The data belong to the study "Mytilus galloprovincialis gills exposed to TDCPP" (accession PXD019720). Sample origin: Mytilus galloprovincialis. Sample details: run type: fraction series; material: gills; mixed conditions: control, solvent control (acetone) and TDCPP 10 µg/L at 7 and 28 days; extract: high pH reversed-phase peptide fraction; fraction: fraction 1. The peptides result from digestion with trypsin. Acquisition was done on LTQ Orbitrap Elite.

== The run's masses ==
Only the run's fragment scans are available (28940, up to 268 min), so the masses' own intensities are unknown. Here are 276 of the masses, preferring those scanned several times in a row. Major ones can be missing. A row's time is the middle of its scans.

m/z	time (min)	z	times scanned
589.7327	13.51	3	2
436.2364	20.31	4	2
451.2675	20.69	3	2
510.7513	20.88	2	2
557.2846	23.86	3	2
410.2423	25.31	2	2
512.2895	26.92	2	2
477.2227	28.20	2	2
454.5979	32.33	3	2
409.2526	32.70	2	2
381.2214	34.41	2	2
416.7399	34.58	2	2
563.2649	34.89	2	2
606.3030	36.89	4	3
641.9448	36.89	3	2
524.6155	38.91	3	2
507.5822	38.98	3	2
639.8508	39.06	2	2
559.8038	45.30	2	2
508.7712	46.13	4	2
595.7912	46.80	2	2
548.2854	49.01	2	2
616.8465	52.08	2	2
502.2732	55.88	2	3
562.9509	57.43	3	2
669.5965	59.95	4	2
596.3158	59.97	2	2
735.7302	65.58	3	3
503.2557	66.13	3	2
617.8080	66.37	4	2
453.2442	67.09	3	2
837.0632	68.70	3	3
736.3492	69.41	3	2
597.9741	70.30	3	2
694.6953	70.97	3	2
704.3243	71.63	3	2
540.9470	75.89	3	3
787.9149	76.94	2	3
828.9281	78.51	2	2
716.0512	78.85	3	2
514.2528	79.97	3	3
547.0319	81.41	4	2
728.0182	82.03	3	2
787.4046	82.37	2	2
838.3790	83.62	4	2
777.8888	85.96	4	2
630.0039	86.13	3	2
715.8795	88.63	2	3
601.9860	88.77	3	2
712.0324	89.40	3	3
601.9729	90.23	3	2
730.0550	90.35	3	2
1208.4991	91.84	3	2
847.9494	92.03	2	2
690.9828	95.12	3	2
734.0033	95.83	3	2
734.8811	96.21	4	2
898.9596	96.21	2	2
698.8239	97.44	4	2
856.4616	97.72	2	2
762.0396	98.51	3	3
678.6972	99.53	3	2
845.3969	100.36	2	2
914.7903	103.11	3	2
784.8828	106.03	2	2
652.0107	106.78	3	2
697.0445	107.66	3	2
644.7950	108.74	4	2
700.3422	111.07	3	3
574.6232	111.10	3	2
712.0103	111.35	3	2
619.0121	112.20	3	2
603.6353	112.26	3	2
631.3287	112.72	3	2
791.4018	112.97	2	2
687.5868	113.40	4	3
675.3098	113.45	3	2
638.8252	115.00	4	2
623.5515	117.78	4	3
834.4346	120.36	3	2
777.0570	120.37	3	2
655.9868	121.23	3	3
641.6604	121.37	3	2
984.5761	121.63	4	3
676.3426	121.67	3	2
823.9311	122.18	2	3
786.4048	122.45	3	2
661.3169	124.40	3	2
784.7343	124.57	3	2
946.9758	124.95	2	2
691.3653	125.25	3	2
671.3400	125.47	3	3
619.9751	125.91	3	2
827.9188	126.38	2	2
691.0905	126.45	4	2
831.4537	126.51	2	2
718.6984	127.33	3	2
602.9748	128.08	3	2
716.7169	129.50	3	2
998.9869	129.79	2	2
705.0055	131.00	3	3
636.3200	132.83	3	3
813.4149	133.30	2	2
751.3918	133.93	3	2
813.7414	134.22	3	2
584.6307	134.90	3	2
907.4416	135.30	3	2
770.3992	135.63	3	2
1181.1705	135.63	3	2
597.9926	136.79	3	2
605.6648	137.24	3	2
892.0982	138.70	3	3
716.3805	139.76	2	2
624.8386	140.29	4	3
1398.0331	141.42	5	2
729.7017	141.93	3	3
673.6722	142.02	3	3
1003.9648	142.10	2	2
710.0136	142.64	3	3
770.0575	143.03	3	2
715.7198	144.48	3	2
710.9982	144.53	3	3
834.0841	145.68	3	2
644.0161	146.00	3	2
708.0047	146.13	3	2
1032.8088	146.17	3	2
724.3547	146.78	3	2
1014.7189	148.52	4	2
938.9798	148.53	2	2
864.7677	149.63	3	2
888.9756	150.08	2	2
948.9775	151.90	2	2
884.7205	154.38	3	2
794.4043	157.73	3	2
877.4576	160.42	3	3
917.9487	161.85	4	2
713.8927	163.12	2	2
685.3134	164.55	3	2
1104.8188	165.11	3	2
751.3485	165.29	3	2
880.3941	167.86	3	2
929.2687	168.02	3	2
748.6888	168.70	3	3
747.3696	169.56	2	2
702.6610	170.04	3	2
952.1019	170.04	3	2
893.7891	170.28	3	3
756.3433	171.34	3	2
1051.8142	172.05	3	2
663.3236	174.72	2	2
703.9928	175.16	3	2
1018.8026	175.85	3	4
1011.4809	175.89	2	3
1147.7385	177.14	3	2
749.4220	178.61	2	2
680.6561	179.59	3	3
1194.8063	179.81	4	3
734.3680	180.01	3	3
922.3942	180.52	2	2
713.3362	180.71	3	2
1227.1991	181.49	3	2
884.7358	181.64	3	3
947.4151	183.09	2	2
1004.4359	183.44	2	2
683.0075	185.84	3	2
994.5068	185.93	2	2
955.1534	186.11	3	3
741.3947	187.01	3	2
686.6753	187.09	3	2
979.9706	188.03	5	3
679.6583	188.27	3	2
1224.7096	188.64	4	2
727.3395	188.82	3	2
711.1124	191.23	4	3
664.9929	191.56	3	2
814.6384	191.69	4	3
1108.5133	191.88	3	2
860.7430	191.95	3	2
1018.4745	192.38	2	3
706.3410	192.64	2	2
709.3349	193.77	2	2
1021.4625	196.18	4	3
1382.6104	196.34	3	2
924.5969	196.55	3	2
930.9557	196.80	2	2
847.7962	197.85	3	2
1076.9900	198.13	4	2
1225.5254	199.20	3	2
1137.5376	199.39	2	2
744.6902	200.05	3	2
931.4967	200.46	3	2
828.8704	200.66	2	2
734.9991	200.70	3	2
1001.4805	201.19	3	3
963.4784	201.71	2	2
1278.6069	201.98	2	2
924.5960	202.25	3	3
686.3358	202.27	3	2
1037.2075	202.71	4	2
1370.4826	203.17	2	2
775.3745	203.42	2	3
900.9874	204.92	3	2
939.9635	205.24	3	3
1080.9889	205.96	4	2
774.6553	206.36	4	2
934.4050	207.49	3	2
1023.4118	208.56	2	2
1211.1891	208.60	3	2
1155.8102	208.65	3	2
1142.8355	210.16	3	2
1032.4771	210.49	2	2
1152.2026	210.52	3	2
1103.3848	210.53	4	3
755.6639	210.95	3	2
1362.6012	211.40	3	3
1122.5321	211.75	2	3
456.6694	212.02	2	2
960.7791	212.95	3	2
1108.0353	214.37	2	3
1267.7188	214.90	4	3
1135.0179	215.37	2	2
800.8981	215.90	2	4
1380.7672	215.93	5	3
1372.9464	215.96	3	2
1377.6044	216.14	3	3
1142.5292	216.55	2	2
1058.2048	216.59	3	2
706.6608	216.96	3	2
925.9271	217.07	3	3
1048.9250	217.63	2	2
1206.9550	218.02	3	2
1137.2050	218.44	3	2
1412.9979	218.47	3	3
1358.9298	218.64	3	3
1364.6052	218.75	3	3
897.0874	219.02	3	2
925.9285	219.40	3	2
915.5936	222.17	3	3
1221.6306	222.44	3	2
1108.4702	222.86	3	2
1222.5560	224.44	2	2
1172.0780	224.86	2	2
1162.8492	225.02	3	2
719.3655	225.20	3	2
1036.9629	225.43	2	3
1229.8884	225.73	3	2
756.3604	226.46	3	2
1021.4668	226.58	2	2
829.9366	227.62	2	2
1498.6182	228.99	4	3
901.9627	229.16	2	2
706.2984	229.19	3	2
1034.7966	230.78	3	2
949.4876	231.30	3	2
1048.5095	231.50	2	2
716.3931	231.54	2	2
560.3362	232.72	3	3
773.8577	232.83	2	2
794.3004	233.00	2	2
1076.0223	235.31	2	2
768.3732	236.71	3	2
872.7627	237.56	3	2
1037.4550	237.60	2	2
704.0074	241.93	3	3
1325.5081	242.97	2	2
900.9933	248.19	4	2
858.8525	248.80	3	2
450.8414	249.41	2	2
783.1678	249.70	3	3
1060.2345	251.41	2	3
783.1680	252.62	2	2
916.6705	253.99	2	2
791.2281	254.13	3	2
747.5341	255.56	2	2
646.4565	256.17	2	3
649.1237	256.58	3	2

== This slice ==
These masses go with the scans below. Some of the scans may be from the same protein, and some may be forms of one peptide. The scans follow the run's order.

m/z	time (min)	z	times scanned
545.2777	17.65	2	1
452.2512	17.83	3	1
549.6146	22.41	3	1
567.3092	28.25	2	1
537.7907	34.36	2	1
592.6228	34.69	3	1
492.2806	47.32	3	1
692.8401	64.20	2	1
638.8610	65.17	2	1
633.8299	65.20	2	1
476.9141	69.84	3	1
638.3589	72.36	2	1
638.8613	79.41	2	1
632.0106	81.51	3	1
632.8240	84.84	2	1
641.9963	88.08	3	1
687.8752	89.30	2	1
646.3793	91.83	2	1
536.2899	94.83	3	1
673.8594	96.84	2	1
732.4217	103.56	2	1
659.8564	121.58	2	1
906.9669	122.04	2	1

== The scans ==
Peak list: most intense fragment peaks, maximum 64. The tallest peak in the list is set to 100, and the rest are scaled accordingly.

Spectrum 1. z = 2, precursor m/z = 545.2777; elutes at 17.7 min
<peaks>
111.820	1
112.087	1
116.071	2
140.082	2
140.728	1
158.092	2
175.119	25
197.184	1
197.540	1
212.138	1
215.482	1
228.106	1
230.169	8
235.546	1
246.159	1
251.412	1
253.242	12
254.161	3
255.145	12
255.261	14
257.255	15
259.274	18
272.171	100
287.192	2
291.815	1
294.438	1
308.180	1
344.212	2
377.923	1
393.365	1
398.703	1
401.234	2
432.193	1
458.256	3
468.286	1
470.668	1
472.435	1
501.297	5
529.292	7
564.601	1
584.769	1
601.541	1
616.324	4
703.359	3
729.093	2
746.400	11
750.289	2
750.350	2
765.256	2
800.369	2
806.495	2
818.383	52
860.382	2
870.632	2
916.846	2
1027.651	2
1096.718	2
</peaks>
Leading candidate: [TMT6plex]-GGGGASSDPR
Estimated confidence: confident, 99%
Not ruled out: none found
Interpreted peaks: 112.09 is immonium R-NH3; 158.09 is y1-NH3; 175.12 is y1; 230.17 is intact tag; 254.16 is y2-H2O; 255.15 is y2-NH3; 272.17 is y2; 287.19 is b1; 344.21 is b2; 401.23 is b3; 458.26 is b4; 501.30 is a5; 529.29 is b5; 616.32 is b6; 703.36 is b7; 800.37 is b8-H2O; 818.38 is b8

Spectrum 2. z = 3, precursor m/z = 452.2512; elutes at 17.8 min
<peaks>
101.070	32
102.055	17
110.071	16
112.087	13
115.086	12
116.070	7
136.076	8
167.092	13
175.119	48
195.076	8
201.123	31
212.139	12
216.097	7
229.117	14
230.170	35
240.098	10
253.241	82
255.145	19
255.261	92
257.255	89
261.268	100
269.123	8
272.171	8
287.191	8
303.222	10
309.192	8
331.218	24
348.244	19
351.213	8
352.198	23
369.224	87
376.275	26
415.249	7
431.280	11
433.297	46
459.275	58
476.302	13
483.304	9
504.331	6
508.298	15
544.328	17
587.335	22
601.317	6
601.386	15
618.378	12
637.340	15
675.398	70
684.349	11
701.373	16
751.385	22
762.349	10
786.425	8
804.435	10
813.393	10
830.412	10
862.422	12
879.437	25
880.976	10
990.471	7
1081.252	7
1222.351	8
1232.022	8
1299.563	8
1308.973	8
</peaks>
Leading candidate: [TMT6plex]-TQQNERPPR
Estimated confidence: confident, 99%
Not ruled out: none found
Interpreted peaks: 101.07 is immonium Q; 102.06 is immonium E; 112.09 is immonium R-NH3; 175.12 is y1; 230.17 is intact tag; 255.15 is y2-NH3; 272.17 is y2; 303.22 is a1; 331.22 is b1; 351.21 is y3-H2O; 352.20 is y3-NH3; 369.22 is y3; 431.28 is a2; 459.28 is b2; 508.30 is y4-NH3; 587.34 is b3; 637.34 is y5-NH3; 684.35 is b4-NH3; 701.37 is b4; 751.39 is y6-NH3; 813.39 is b5-NH3; 830.41 is b5; 879.44 is y7-NH3

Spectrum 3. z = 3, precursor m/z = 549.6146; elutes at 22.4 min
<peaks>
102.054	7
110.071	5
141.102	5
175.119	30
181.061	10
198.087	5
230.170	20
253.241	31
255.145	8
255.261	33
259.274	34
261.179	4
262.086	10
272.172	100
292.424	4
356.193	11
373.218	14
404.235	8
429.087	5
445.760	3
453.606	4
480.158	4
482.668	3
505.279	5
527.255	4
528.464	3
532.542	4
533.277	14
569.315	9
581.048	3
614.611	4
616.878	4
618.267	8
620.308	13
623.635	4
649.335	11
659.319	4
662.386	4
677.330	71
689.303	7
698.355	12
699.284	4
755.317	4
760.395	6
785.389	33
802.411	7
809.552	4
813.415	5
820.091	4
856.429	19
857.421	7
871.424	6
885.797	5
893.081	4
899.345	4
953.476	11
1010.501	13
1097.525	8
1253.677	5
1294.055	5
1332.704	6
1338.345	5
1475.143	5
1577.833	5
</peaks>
Leading candidate: [TMT6plex]-SSESGPASEGRPTR
Estimated confidence: confident, 98%
Not ruled out: none found
Interpreted peaks: 102.05 is immonium E; 175.12 is y1; 230.17 is intact tag; 356.19 is y3-NH3; 373.22 is y3; 404.24 is b2; 505.28 is a3; 533.28 is b3; 569.32 is y5-NH3; 620.31 is b4; 649.34 is a5; 659.32 is b5-H2O; 677.33 is b5; 698.36 is y6-NH3; 785.39 is y7-NH3; 802.41 is y7; 856.43 is y8-NH3; 953.48 is y9-NH3; 1010.50 is y10-NH3; 1097.53 is y11-NH3

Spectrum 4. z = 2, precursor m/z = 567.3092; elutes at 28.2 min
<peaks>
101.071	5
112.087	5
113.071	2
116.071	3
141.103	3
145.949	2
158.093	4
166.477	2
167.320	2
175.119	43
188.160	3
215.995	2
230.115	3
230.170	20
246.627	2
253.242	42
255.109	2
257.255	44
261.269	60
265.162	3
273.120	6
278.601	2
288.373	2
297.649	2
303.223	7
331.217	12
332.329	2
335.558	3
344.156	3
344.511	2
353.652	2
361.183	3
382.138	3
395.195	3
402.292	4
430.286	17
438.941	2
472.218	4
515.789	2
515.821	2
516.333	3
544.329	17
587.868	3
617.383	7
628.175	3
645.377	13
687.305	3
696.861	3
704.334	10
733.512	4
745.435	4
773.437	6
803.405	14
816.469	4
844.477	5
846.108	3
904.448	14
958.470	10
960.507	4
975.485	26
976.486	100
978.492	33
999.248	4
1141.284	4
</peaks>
Leading candidate: [TMT6plex]-TVNTQADR
Estimated confidence: confident, 99%
Not ruled out: none found
Interpreted peaks: 101.07 is immonium Q; 112.09 is immonium R-NH3; 158.09 is y1-NH3; 175.12 is y1; 230.17 is intact tag; 273.12 is y2-NH3; 303.22 is a1; 331.22 is b1; 344.16 is y3-NH3; 361.18 is y3; 402.29 is a2; 430.29 is b2; 472.22 is y4-NH3; 516.33 is a3; 544.33 is b3; 617.38 is a4; 645.38 is b4; 687.31 is y6-NH3; 704.33 is y6; 745.44 is a5; 773.44 is b5; 803.41 is y7; 844.48 is b6

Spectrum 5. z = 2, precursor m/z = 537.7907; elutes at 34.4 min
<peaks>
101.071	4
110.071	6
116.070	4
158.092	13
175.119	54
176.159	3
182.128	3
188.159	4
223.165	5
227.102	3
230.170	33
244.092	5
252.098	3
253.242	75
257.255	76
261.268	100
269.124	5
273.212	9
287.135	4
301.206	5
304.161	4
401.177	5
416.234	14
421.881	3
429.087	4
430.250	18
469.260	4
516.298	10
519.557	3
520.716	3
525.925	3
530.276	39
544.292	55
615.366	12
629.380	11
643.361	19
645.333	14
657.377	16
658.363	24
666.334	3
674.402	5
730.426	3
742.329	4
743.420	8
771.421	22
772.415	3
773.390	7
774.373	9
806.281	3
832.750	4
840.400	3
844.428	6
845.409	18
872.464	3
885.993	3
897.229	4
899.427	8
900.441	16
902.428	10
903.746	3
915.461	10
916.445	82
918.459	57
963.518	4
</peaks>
Leading candidate: [TMT6plex]-AENINER
Estimated confidence: confident, 98%
Not ruled out: none found
Interpreted peaks: 158.09 is y1-NH3; 175.12 is y1; 230.17 is intact tag; 273.21 is a1; 287.14 is y2-NH3; 301.21 is b1; 304.16 is y2; 401.18 is y3-NH3; 430.25 is b2; 516.30 is a3; 544.29 is b3; 629.38 is a4; 645.33 is y5; 657.38 is b4; 743.42 is a5; 771.42 is b5; 774.37 is y6

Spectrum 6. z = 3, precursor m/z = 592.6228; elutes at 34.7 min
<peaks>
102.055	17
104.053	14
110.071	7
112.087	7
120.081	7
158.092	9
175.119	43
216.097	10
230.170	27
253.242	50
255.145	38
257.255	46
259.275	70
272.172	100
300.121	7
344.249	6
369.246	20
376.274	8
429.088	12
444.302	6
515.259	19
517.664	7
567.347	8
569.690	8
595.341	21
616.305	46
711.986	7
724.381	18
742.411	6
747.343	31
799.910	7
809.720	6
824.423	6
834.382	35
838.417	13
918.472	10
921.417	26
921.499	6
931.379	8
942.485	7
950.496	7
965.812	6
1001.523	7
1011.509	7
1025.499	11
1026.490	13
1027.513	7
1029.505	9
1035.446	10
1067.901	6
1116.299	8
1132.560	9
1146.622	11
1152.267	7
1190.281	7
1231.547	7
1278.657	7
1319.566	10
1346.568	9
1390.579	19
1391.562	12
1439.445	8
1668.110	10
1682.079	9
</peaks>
Leading candidate: [TMT6plex]-RPEENSSMTNEPR
Estimated confidence: confident, 99%
Not ruled out: none found
Interpreted peaks: 102.06 is immonium E; 104.05 is immonium M; 112.09 is immonium R-NH3; 158.09 is y1-NH3; 175.12 is y1; 216.10 is int(TN); 230.17 is intact tag; 255.15 is y2-NH3; 272.17 is y2; 515.26 is y4; 595.34 is b3-NH3; 616.31 is y5; 724.38 is b4-NH3; 747.34 is y6; 834.38 is y7; 838.42 is b5-NH3; 921.42 is y8; 942.49 is b6; 1001.52 is a7; 1011.51 is b7-H2O; 1029.51 is b7; 1035.45 is y9; 1390.58 is y12

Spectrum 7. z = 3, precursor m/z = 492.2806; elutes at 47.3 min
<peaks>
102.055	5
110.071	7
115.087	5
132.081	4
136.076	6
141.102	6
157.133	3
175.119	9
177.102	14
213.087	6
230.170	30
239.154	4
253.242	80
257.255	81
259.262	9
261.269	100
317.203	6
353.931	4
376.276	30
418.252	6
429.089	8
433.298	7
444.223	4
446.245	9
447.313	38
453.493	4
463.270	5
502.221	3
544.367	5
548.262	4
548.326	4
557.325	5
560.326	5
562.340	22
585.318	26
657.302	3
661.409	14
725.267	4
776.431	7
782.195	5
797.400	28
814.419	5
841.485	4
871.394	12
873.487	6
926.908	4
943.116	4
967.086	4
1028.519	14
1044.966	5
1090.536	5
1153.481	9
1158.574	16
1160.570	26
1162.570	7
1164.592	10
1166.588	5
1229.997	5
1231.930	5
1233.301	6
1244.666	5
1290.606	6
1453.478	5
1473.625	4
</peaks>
Leading candidate: [TMT6plex]-SERPDVDAK[TMT6plex]
Estimated confidence: confident, 99%
Not ruled out: none found
Interpreted peaks: 102.06 is immonium E; 230.17 is intact tag; 317.20 is b1; 376.28 is y1; 418.25 is a2; 446.25 is b2; 447.31 is y2; 562.34 is y3; 585.32 is b3-NH3; 661.41 is y4; 776.43 is y5; 797.40 is b5-NH3; 814.42 is b5; 873.49 is y6; 1028.52 is b7

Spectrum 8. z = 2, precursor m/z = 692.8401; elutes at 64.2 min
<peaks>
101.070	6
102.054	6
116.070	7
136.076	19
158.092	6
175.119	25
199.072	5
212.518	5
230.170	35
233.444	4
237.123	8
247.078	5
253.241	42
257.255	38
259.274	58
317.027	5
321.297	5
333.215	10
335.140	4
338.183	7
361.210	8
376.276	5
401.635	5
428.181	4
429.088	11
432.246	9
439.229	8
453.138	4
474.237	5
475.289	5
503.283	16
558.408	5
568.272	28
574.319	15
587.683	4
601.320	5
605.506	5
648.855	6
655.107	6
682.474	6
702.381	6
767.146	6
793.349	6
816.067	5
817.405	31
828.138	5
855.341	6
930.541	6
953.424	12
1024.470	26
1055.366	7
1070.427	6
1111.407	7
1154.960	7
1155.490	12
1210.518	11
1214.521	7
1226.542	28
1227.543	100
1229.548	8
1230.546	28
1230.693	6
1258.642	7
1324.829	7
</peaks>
Leading candidate: [TMT6plex]-MAAAQDETYR
Estimated confidence: confident, 99%
Not ruled out: none found
Interpreted peaks: 101.07 is immonium Q; 102.05 is immonium E; 136.08 is immonium Y; 158.09 is y1-NH3; 175.12 is y1; 230.17 is intact tag; 333.22 is a1; 338.18 is y2; 361.21 is b1; 432.25 is b2; 439.23 is y3; 475.29 is a3; 503.28 is b3; 568.27 is y4; 574.32 is b4; 702.38 is b5; 793.35 is y6-H2O; 817.41 is b6; 953.42 is y8; 1024.47 is y9

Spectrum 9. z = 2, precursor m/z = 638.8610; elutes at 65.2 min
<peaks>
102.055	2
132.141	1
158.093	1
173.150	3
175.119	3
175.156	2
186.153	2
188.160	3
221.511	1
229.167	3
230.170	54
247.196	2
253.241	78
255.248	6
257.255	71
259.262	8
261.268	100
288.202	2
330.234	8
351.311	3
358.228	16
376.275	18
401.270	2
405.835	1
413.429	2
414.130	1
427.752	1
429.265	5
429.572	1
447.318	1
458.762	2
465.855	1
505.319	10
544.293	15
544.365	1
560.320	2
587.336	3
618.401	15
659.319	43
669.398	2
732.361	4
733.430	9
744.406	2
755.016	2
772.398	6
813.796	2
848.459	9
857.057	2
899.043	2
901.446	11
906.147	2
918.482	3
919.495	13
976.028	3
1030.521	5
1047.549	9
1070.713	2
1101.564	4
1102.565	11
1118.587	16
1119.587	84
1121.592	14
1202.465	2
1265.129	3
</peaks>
Leading candidate: [TMT6plex]-QADDIEK[TMT6plex]
Estimated confidence: confident, 99%
Not ruled out: none found
Interpreted peaks: 102.06 is immonium E; 230.17 is intact tag; 330.23 is a1; 358.23 is b1; 376.28 is y1; 401.27 is a2; 429.27 is b2; 505.32 is y2; 544.29 is b3; 618.40 is y3; 659.32 is b4; 733.43 is y4; 744.41 is a5; 772.40 is b5; 848.46 is y5; 901.45 is b6; 919.50 is y6

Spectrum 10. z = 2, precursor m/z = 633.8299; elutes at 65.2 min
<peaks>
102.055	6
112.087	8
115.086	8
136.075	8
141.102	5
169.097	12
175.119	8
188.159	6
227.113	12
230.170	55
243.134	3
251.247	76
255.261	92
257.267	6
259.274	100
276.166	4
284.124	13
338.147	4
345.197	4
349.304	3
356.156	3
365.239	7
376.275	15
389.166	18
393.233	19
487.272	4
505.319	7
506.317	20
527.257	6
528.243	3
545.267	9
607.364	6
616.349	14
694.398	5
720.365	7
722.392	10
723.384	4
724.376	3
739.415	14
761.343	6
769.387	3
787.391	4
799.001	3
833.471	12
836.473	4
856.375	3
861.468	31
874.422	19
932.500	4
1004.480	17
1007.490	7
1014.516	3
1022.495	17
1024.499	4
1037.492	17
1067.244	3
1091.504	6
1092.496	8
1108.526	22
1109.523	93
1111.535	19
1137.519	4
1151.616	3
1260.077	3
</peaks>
Leading candidate: [TMT6plex]-YLESRPADS
Estimated confidence: probable, 95%
Not ruled out: none found
Interpreted peaks: 102.06 is immonium E; 112.09 is immonium R-NH3; 136.08 is immonium Y; 230.17 is intact tag; 365.24 is a1; 389.17 is y4; 393.23 is b1; 506.32 is b2; 527.26 is y5-H2O; 528.24 is y5-NH3; 545.27 is y5; 607.36 is a3; 694.40 is a4; 722.39 is b4; 761.34 is y7; 861.47 is b5-NH3; 874.42 is y8

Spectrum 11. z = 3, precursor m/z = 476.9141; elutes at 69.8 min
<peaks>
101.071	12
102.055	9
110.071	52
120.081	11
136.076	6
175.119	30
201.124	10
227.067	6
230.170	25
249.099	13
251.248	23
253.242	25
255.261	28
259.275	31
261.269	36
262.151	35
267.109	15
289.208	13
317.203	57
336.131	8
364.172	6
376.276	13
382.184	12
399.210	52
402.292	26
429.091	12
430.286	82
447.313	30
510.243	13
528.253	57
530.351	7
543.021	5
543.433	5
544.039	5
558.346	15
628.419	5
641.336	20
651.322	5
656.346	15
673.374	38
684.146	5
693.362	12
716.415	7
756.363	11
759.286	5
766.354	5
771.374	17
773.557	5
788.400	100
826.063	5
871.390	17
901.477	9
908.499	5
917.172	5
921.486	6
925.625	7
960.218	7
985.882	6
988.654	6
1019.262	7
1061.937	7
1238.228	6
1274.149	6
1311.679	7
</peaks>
Leading candidate: [TMT6plex]-SLQDDLEHSR
Estimated confidence: confident, 99%
Not ruled out: none found
Interpreted peaks: 101.07 is immonium Q; 102.06 is immonium E; 110.07 is immonium H; 175.12 is y1; 230.17 is intact tag; 249.10 is int(EH-H2O); 262.15 is y2; 267.11 is int(EH); 289.21 is a1; 317.20 is b1; 382.18 is y3-NH3; 399.21 is y3; 402.29 is a2; 430.29 is b2; 510.24 is y4-H2O; 528.25 is y4; 530.35 is a3; 558.35 is b3; 641.34 is y5; 656.35 is b4-NH3; 673.37 is b4; 756.36 is y6; 771.37 is b5-NH3; 788.40 is b5; 871.39 is y7; 901.48 is b6

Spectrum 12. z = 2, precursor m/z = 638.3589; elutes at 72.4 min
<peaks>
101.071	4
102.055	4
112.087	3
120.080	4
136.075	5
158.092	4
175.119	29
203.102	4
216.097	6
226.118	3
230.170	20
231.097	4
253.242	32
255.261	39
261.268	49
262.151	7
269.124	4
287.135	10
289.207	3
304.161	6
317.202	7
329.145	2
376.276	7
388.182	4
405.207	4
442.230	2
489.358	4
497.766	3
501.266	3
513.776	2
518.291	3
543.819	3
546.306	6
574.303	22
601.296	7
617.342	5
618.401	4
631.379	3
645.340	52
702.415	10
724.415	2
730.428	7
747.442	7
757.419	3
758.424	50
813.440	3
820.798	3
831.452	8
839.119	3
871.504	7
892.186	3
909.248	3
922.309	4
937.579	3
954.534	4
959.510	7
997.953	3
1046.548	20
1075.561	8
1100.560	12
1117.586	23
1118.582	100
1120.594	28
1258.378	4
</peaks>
Leading candidate: [TMT6plex]-SQEALITER
Estimated confidence: confident, 99%
Not ruled out: none found
Interpreted peaks: 101.07 is immonium Q; 102.06 is immonium E; 112.09 is immonium R-NH3; 158.09 is y1-NH3; 175.12 is y1; 230.17 is intact tag; 287.14 is y2-NH3; 289.21 is a1; 304.16 is y2; 317.20 is b1; 329.15 is int(QEA); 388.18 is y3-NH3; 405.21 is y3; 442.23 is int(QEAL); 501.27 is y4-NH3; 518.29 is y4; 546.31 is a3; 574.30 is b3; 617.34 is a4; 631.38 is y5; 645.34 is b4; 702.42 is y6; 730.43 is a5; 758.42 is b5; 813.44 is y7-H2O; 831.45 is y7; 871.50 is b6; 954.53 is b7-H2O; 959.51 is y8

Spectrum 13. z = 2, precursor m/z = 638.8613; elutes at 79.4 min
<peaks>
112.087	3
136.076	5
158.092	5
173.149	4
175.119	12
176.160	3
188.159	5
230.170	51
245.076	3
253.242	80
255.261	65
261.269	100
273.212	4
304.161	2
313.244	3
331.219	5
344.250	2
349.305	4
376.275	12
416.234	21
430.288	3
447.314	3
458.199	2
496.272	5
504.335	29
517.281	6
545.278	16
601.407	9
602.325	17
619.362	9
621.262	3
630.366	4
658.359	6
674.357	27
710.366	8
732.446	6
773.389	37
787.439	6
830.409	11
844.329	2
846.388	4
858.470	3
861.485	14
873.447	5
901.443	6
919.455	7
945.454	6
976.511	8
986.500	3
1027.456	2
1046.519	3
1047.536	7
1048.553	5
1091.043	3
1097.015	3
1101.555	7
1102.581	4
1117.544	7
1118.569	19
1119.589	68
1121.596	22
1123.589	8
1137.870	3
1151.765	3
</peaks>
Leading candidate: [TMT6plex]-ADELDGAK[TMT6plex]
Estimated confidence: confident, 99%
Not ruled out: none found
Interpreted peaks: 230.17 is intact tag; 273.21 is a1; 376.28 is y1; 416.23 is b2; 430.29 is y2-NH3; 447.31 is y2; 504.34 is y3; 517.28 is a3; 545.28 is b3; 619.36 is y4; 630.37 is a4; 658.36 is b4; 732.45 is y5; 773.39 is b5; 830.41 is b6; 861.49 is y6; 873.45 is a7; 901.44 is b7; 976.51 is y7

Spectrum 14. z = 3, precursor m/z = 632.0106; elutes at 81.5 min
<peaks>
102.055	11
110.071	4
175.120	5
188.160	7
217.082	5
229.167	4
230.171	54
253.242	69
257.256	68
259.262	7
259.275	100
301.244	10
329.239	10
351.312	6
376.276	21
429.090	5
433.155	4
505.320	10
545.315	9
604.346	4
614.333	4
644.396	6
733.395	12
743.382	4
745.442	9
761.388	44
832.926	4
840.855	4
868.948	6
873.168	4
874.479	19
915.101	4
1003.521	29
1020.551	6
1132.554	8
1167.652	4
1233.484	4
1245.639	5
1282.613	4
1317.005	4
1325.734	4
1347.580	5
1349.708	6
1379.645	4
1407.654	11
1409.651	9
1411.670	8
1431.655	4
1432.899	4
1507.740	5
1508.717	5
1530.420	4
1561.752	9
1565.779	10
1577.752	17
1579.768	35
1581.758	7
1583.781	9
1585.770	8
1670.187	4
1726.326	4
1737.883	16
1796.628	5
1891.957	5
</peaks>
Leading candidate: [TMT6plex]-VSESELEETREK[TMT6plex]
Estimated confidence: confident, 99%
Not ruled out: none found
Interpreted peaks: 102.06 is immonium E; 230.17 is intact tag; 301.24 is a1; 329.24 is b1; 376.28 is y1; 433.16 is int(SESE); 505.32 is y2; 545.32 is b3; 614.33 is b4-H2O; 644.40 is y3-NH3; 733.40 is a5; 743.38 is b5-H2O; 745.44 is y4-NH3; 761.39 is b5; 874.48 is b6; 1003.52 is b7; 1020.55 is y6; 1132.55 is b8; 1245.64 is y8-NH3; 1349.71 is y9; 1565.78 is y11

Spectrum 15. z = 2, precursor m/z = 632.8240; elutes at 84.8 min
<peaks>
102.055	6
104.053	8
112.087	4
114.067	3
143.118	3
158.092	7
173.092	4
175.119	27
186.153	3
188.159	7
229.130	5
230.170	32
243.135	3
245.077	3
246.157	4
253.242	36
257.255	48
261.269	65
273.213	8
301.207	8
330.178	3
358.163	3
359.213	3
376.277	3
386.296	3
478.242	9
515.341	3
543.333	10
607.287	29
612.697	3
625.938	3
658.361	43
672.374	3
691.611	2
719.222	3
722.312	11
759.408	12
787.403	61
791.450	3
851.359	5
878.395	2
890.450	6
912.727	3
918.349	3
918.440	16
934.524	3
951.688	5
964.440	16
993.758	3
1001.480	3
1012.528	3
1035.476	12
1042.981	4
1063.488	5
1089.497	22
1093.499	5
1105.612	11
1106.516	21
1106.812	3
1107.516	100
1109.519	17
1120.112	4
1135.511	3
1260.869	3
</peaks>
Leading candidate: [TMT6plex]-ALEDEMTAR
Estimated confidence: confident, 99%
Not ruled out: none found
Interpreted peaks: 102.06 is immonium E; 104.05 is immonium M; 112.09 is immonium R-NH3; 158.09 is y1-NH3; 175.12 is y1; 229.13 is y2-NH3; 230.17 is intact tag; 246.16 is y2; 273.21 is a1; 301.21 is b1; 330.18 is y3-NH3; 358.16 is int(LED); 386.30 is a2; 478.24 is y4; 515.34 is a3; 543.33 is b3; 607.29 is y5; 658.36 is b4; 722.31 is y6; 759.41 is a5; 787.40 is b5; 851.36 is y7; 890.45 is a6; 918.44 is b6; 964.44 is y8; 1001.48 is b7-H2O

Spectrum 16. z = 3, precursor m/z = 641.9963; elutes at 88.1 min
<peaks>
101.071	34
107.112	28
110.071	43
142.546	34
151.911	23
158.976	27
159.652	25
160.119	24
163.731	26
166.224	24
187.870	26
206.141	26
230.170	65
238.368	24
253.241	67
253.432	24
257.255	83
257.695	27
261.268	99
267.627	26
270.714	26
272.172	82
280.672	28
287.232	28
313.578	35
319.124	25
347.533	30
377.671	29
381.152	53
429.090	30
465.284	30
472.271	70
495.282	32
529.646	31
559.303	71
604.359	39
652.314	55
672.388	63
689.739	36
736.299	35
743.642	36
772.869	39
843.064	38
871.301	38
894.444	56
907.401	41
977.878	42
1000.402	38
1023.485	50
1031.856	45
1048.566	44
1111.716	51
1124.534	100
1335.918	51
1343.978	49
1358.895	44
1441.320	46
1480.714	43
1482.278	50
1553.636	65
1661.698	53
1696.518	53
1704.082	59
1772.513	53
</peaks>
Leading candidate: [TMT6plex]-NQSLQTEIENHEPR
Estimated confidence: confident, 99%
Not ruled out: none found
Interpreted peaks: 101.07 is immonium Q; 110.07 is immonium H; 230.17 is intact tag; 272.17 is y2; 381.15 is int(ENH); 472.27 is b2; 559.30 is b3; 652.31 is y5; 672.39 is b4; 894.44 is y7; 1023.49 is y8; 1124.53 is y9

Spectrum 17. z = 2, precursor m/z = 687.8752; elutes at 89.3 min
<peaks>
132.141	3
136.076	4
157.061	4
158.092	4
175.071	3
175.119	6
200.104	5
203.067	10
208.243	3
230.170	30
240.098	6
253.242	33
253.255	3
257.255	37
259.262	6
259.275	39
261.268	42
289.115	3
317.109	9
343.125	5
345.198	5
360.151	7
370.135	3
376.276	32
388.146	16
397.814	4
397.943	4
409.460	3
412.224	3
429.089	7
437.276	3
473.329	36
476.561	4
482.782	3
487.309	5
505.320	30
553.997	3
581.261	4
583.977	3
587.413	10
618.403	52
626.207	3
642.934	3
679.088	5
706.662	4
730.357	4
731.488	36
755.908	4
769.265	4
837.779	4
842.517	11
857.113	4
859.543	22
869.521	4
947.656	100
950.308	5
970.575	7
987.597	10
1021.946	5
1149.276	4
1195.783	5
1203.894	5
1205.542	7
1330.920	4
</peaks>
Leading candidate: SDNAQQLLEK[TMT6plex]
Estimated confidence: confident, 99%
Not ruled out: none found
Interpreted peaks: 175.07 is a2; 203.07 is b2; 230.17 is intact tag; 289.12 is a3; 317.11 is b3; 360.15 is a4; 370.14 is b4-H2O; 376.28 is y1; 388.15 is b4; 487.31 is y2-H2O; 505.32 is y2; 618.40 is y3; 731.49 is y4; 842.52 is y5-NH3; 859.54 is y5; 970.58 is y6-NH3; 987.60 is y6

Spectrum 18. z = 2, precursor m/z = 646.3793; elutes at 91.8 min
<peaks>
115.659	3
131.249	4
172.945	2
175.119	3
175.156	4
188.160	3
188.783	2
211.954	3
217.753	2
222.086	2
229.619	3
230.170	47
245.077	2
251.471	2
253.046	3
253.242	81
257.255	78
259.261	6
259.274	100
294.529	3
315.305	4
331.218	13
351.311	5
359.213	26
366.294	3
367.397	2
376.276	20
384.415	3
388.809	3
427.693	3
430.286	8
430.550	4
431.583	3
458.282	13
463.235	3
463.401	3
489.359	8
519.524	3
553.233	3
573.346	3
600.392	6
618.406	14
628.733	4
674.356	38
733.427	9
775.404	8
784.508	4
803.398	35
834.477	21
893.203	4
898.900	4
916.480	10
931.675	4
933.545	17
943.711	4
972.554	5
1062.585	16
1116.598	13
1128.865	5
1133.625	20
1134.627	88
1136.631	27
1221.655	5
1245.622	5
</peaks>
Leading candidate: [TMT6plex]-EVTDELK[TMT6plex]
Estimated confidence: confident, 98%
Not ruled out: none found
Interpreted peaks: 230.17 is intact tag; 331.22 is a1; 359.21 is b1; 376.28 is y1; 430.29 is a2; 458.28 is b2; 489.36 is y2; 600.39 is y3-H2O; 618.41 is y3; 674.36 is b4; 733.43 is y4; 775.40 is a5; 803.40 is b5; 834.48 is y5; 916.48 is b6; 933.55 is y6

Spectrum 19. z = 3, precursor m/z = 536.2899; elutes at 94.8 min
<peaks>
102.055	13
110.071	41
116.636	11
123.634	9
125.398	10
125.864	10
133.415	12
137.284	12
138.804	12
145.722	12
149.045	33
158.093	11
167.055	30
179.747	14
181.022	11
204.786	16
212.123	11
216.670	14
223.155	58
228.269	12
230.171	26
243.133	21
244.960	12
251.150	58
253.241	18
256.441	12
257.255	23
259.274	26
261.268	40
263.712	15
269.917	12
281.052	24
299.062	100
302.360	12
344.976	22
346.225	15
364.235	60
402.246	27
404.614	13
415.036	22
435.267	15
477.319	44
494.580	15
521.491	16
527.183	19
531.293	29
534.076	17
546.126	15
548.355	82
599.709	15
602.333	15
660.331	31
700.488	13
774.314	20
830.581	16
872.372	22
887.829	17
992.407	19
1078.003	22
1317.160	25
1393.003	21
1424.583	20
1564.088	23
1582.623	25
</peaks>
Leading candidate: HILLAVANDEELNR
Estimated confidence: confident, 99%
Not ruled out: none found
Interpreted peaks: 102.06 is immonium E; 110.07 is immonium H; 158.09 is y1-NH3; 223.16 is a2; 251.15 is b2; 346.23 is b3-H2O; 364.24 is b3; 402.25 is y3; 477.32 is b4; 531.29 is y4; 548.36 is b5; 660.33 is y5; 872.37 is y7-NH3

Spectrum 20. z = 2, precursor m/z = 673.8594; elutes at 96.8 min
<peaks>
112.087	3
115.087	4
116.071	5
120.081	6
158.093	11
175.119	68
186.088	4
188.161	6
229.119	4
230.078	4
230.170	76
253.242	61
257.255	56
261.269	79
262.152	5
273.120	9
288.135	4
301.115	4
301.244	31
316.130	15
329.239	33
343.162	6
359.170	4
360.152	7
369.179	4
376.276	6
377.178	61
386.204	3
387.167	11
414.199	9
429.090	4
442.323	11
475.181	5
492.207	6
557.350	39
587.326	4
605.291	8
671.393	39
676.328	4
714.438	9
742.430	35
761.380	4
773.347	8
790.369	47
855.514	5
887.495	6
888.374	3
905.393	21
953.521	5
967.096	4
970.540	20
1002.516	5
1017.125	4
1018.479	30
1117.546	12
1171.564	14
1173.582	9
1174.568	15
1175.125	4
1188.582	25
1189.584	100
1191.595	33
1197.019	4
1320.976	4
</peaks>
Leading candidate: [TMT6plex]-VIDNALDSDR
Estimated confidence: confident, 99%
Not ruled out: none found
Interpreted peaks: 112.09 is immonium R-NH3; 158.09 is y1-NH3; 175.12 is y1; 186.09 is int(NA); 229.12 is int(ID); 230.08 is int(DN); 230.17 is intact tag; 273.12 is y2-NH3; 301.12 is int(DNA); 301.24 is a1; 329.24 is b1; 343.16 is int(IDN); 359.17 is y3-H2O; 360.15 is y3-NH3; 377.18 is y3; 414.20 is int(IDNA); 442.32 is b2; 475.18 is y4-NH3; 492.21 is y4; 557.35 is b3; 605.29 is y5; 671.39 is b4; 676.33 is y6; 714.44 is a5; 742.43 is b5; 773.35 is y7-NH3; 790.37 is y7; 855.51 is b6; 888.37 is y8-NH3; 905.39 is y8; 953.52 is b7-NH3; 970.54 is b7; 1018.48 is y9

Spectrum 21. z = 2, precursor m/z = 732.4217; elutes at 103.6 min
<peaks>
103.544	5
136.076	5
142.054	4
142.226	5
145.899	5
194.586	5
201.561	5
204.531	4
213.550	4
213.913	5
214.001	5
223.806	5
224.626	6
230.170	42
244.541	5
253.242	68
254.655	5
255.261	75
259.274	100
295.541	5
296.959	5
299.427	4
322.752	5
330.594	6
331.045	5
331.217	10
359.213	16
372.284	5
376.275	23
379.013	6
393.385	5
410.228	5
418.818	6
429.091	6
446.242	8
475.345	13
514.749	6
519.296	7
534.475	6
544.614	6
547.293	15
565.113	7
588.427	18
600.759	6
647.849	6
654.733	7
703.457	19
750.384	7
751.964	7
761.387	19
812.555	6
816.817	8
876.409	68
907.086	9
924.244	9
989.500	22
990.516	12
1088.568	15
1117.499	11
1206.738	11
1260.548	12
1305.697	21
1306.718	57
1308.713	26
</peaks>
Leading candidate: [TMT6plex]-ESTVDDIVK[TMT6plex]
Estimated confidence: confident, 99%
Not ruled out: none found
Interpreted peaks: 230.17 is intact tag; 331.22 is a1; 359.21 is b1; 376.28 is y1; 446.24 is b2; 475.35 is y2; 519.30 is a3; 547.29 is b3; 588.43 is y3; 703.46 is y4; 761.39 is b5; 876.41 is b6; 989.50 is b7; 1088.57 is b8

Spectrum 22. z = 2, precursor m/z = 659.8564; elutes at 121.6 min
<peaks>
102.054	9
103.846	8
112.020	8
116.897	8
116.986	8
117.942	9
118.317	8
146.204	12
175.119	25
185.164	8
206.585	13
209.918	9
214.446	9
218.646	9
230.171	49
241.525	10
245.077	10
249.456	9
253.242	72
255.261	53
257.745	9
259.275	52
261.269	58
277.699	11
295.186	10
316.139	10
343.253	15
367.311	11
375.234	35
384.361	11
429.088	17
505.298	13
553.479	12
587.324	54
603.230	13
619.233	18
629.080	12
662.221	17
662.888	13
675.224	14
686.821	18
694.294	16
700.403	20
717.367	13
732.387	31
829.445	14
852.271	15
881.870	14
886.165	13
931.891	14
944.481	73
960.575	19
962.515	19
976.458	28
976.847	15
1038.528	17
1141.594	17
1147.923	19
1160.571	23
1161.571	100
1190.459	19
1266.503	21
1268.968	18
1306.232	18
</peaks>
Leading candidate: [TMT6plex]-IEDLEDTVR
Estimated confidence: confident, 98%
Not ruled out: none found
Interpreted peaks: 102.05 is immonium E; 175.12 is y1; 230.17 is intact tag; 343.25 is b1; 375.23 is y3; 587.32 is b3; 700.40 is b4; 732.39 is y6; 829.45 is b5; 944.48 is b6; 976.46 is y8

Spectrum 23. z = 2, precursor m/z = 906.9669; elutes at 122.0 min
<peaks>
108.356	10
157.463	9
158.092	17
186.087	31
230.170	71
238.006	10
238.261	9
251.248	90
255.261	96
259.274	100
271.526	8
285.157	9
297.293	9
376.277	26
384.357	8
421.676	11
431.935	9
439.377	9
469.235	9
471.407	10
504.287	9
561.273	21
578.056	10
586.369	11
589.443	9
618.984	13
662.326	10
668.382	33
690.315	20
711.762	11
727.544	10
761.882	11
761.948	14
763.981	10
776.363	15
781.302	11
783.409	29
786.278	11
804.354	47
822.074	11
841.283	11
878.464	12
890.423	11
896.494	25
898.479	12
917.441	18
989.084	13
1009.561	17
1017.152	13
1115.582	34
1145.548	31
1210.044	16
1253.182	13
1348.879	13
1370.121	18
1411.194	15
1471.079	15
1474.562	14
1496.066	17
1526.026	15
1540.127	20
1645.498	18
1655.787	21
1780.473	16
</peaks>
Leading candidate: [TMT6plex]-TDDENIIDYEK[TMT6plex]
Estimated confidence: confident, 99%
Not ruled out: none found
Interpreted peaks: 230.17 is intact tag; 376.28 is y1; 561.27 is b3; 668.38 is y3; 690.32 is b4; 776.36 is a5; 783.41 is y4; 804.35 is b5; 896.49 is y5; 917.44 is b6; 1145.55 is b8

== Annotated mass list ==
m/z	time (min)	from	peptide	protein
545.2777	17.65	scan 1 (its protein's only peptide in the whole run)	[TMT6plex]-GGGGASSDPR	Wiskott-Aldrich syndrome protein (A0A8B6BI43) (rests on one peptide)
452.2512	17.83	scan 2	[TMT6plex]-TQQNERPPR	Plasminogen activator inhibitor 1 RNA-binding protein (A0A8B6ER32)
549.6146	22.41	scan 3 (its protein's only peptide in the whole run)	[TMT6plex]-SSESGPASEGRPTR	C2H2-type domain-containing protein (A0A8B6CPA9) (rests on one peptide)
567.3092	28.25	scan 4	[TMT6plex]-TVNTQADR	Spectrin beta chain (A0A8B6DD73)
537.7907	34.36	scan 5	[TMT6plex]-AENINER	Spectrin beta chain (A0A8B6DD73)
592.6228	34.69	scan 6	[TMT6plex]-RPEENSSMTNEPR	Plasminogen activator inhibitor 1 RNA-binding protein (A0A8B6ER32)
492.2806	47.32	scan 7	[TMT6plex]-SERPDVDAK[TMT6plex]	Dynein heavy chain 1, cytosolic (A0A8B6BRE7)
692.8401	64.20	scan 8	[TMT6plex]-MAAAQDETYR	Spectrin beta chain (A0A8B6DD73)
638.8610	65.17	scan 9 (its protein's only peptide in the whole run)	[TMT6plex]-QADDIEK[TMT6plex]	Actin-related protein 2/3 complex subunit 4 (A0A8B6DGJ7) (rests on one peptide)
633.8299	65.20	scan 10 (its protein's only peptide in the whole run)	[TMT6plex]-YLESRPADS	Prostaglandin-H2 D-isomerase / glutathione transferase (A0A8B6HD59) (rests on one peptide)
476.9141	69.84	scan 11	[TMT6plex]-SLQDDLEHSR	CAP-Gly domain-containing protein (A0A8B6E8G8)
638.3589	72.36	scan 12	[TMT6plex]-SQEALITER	Dynein heavy chain 1, cytosolic (A0A8B6BRE7)
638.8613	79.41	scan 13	[TMT6plex]-ADELDGAK[TMT6plex]	Spectrin beta chain (A0A8B6DD73)
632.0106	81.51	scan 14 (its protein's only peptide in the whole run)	[TMT6plex]-VSESELEETREK[TMT6plex]	Leucine zipper transcription factor-like protein 1 (A0A8B6EUH6) (rests on one peptide)
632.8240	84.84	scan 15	[TMT6plex]-ALEDEMTAR	Spectrin beta chain (A0A8B6DD73)
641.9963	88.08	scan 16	[TMT6plex]-NQSLQTEIENHEPR	Spectrin beta chain (A0A8B6DD73)
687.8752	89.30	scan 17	SDNAQQLLEK[TMT6plex]	Histone H2A (A0A166JUK2)
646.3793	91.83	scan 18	[TMT6plex]-EVTDELK[TMT6plex]	Spectrin beta chain (A0A8B6DD73)
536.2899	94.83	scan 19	HILLAVANDEELNR	Histone H2A (A0A166JUK2)
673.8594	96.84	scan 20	[TMT6plex]-VIDNALDSDR	Spectrin beta chain (A0A8B6DD73)
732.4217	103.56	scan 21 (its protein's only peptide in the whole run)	[TMT6plex]-ESTVDDIVK[TMT6plex]	DNA damage-binding protein 1 (A0A8B6G855) (rests on one peptide)
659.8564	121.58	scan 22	[TMT6plex]-IEDLEDTVR	CAP-Gly domain-containing protein (A0A8B6E8G8)
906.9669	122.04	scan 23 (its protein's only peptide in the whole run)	[TMT6plex]-TDDENIIDYEK[TMT6plex]	Calmodulin (A0A8B6C2H4) (rests on one peptide)

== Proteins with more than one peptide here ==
- Scans 2 and 6: 2 peptides of Plasminogen activator inhibitor 1 RNA-binding protein (MGAL_10B089879, A0A8B6ER32). These scans cover residues 85-93 and 112-124 of its 232 residues.
- Scans 4, 5, 8, 13, 15, 16, 18 and 20: 8 peptides of Spectrin beta chain (MGAL_10B079156, A0A8B6DD73). These scans cover residues 288-297, 581-588, 681-689, 787-793, 1249-1255, 1294-1303, 1527-1540 and 2154-2161 of its 2388 residues.
- Scans 7 and 12: 2 peptides of Dynein heavy chain 1, cytosolic (MGAL_10B028898, A0A8B6BRE7). These scans cover residues 1811-1819 and 2003-2011 of its 2755 residues.
- Scans 11 and 22: 2 peptides of CAP-Gly domain-containing protein (MGAL_10B088758, A0A8B6E8G8). These scans cover residues 812-820 and 849-858 of its 1690 residues.
- Scans 17 and 19: 2 peptides of Histone H2A (A0A166JUK2). These scans cover residues 79-92 and 281-290 of its 369 residues.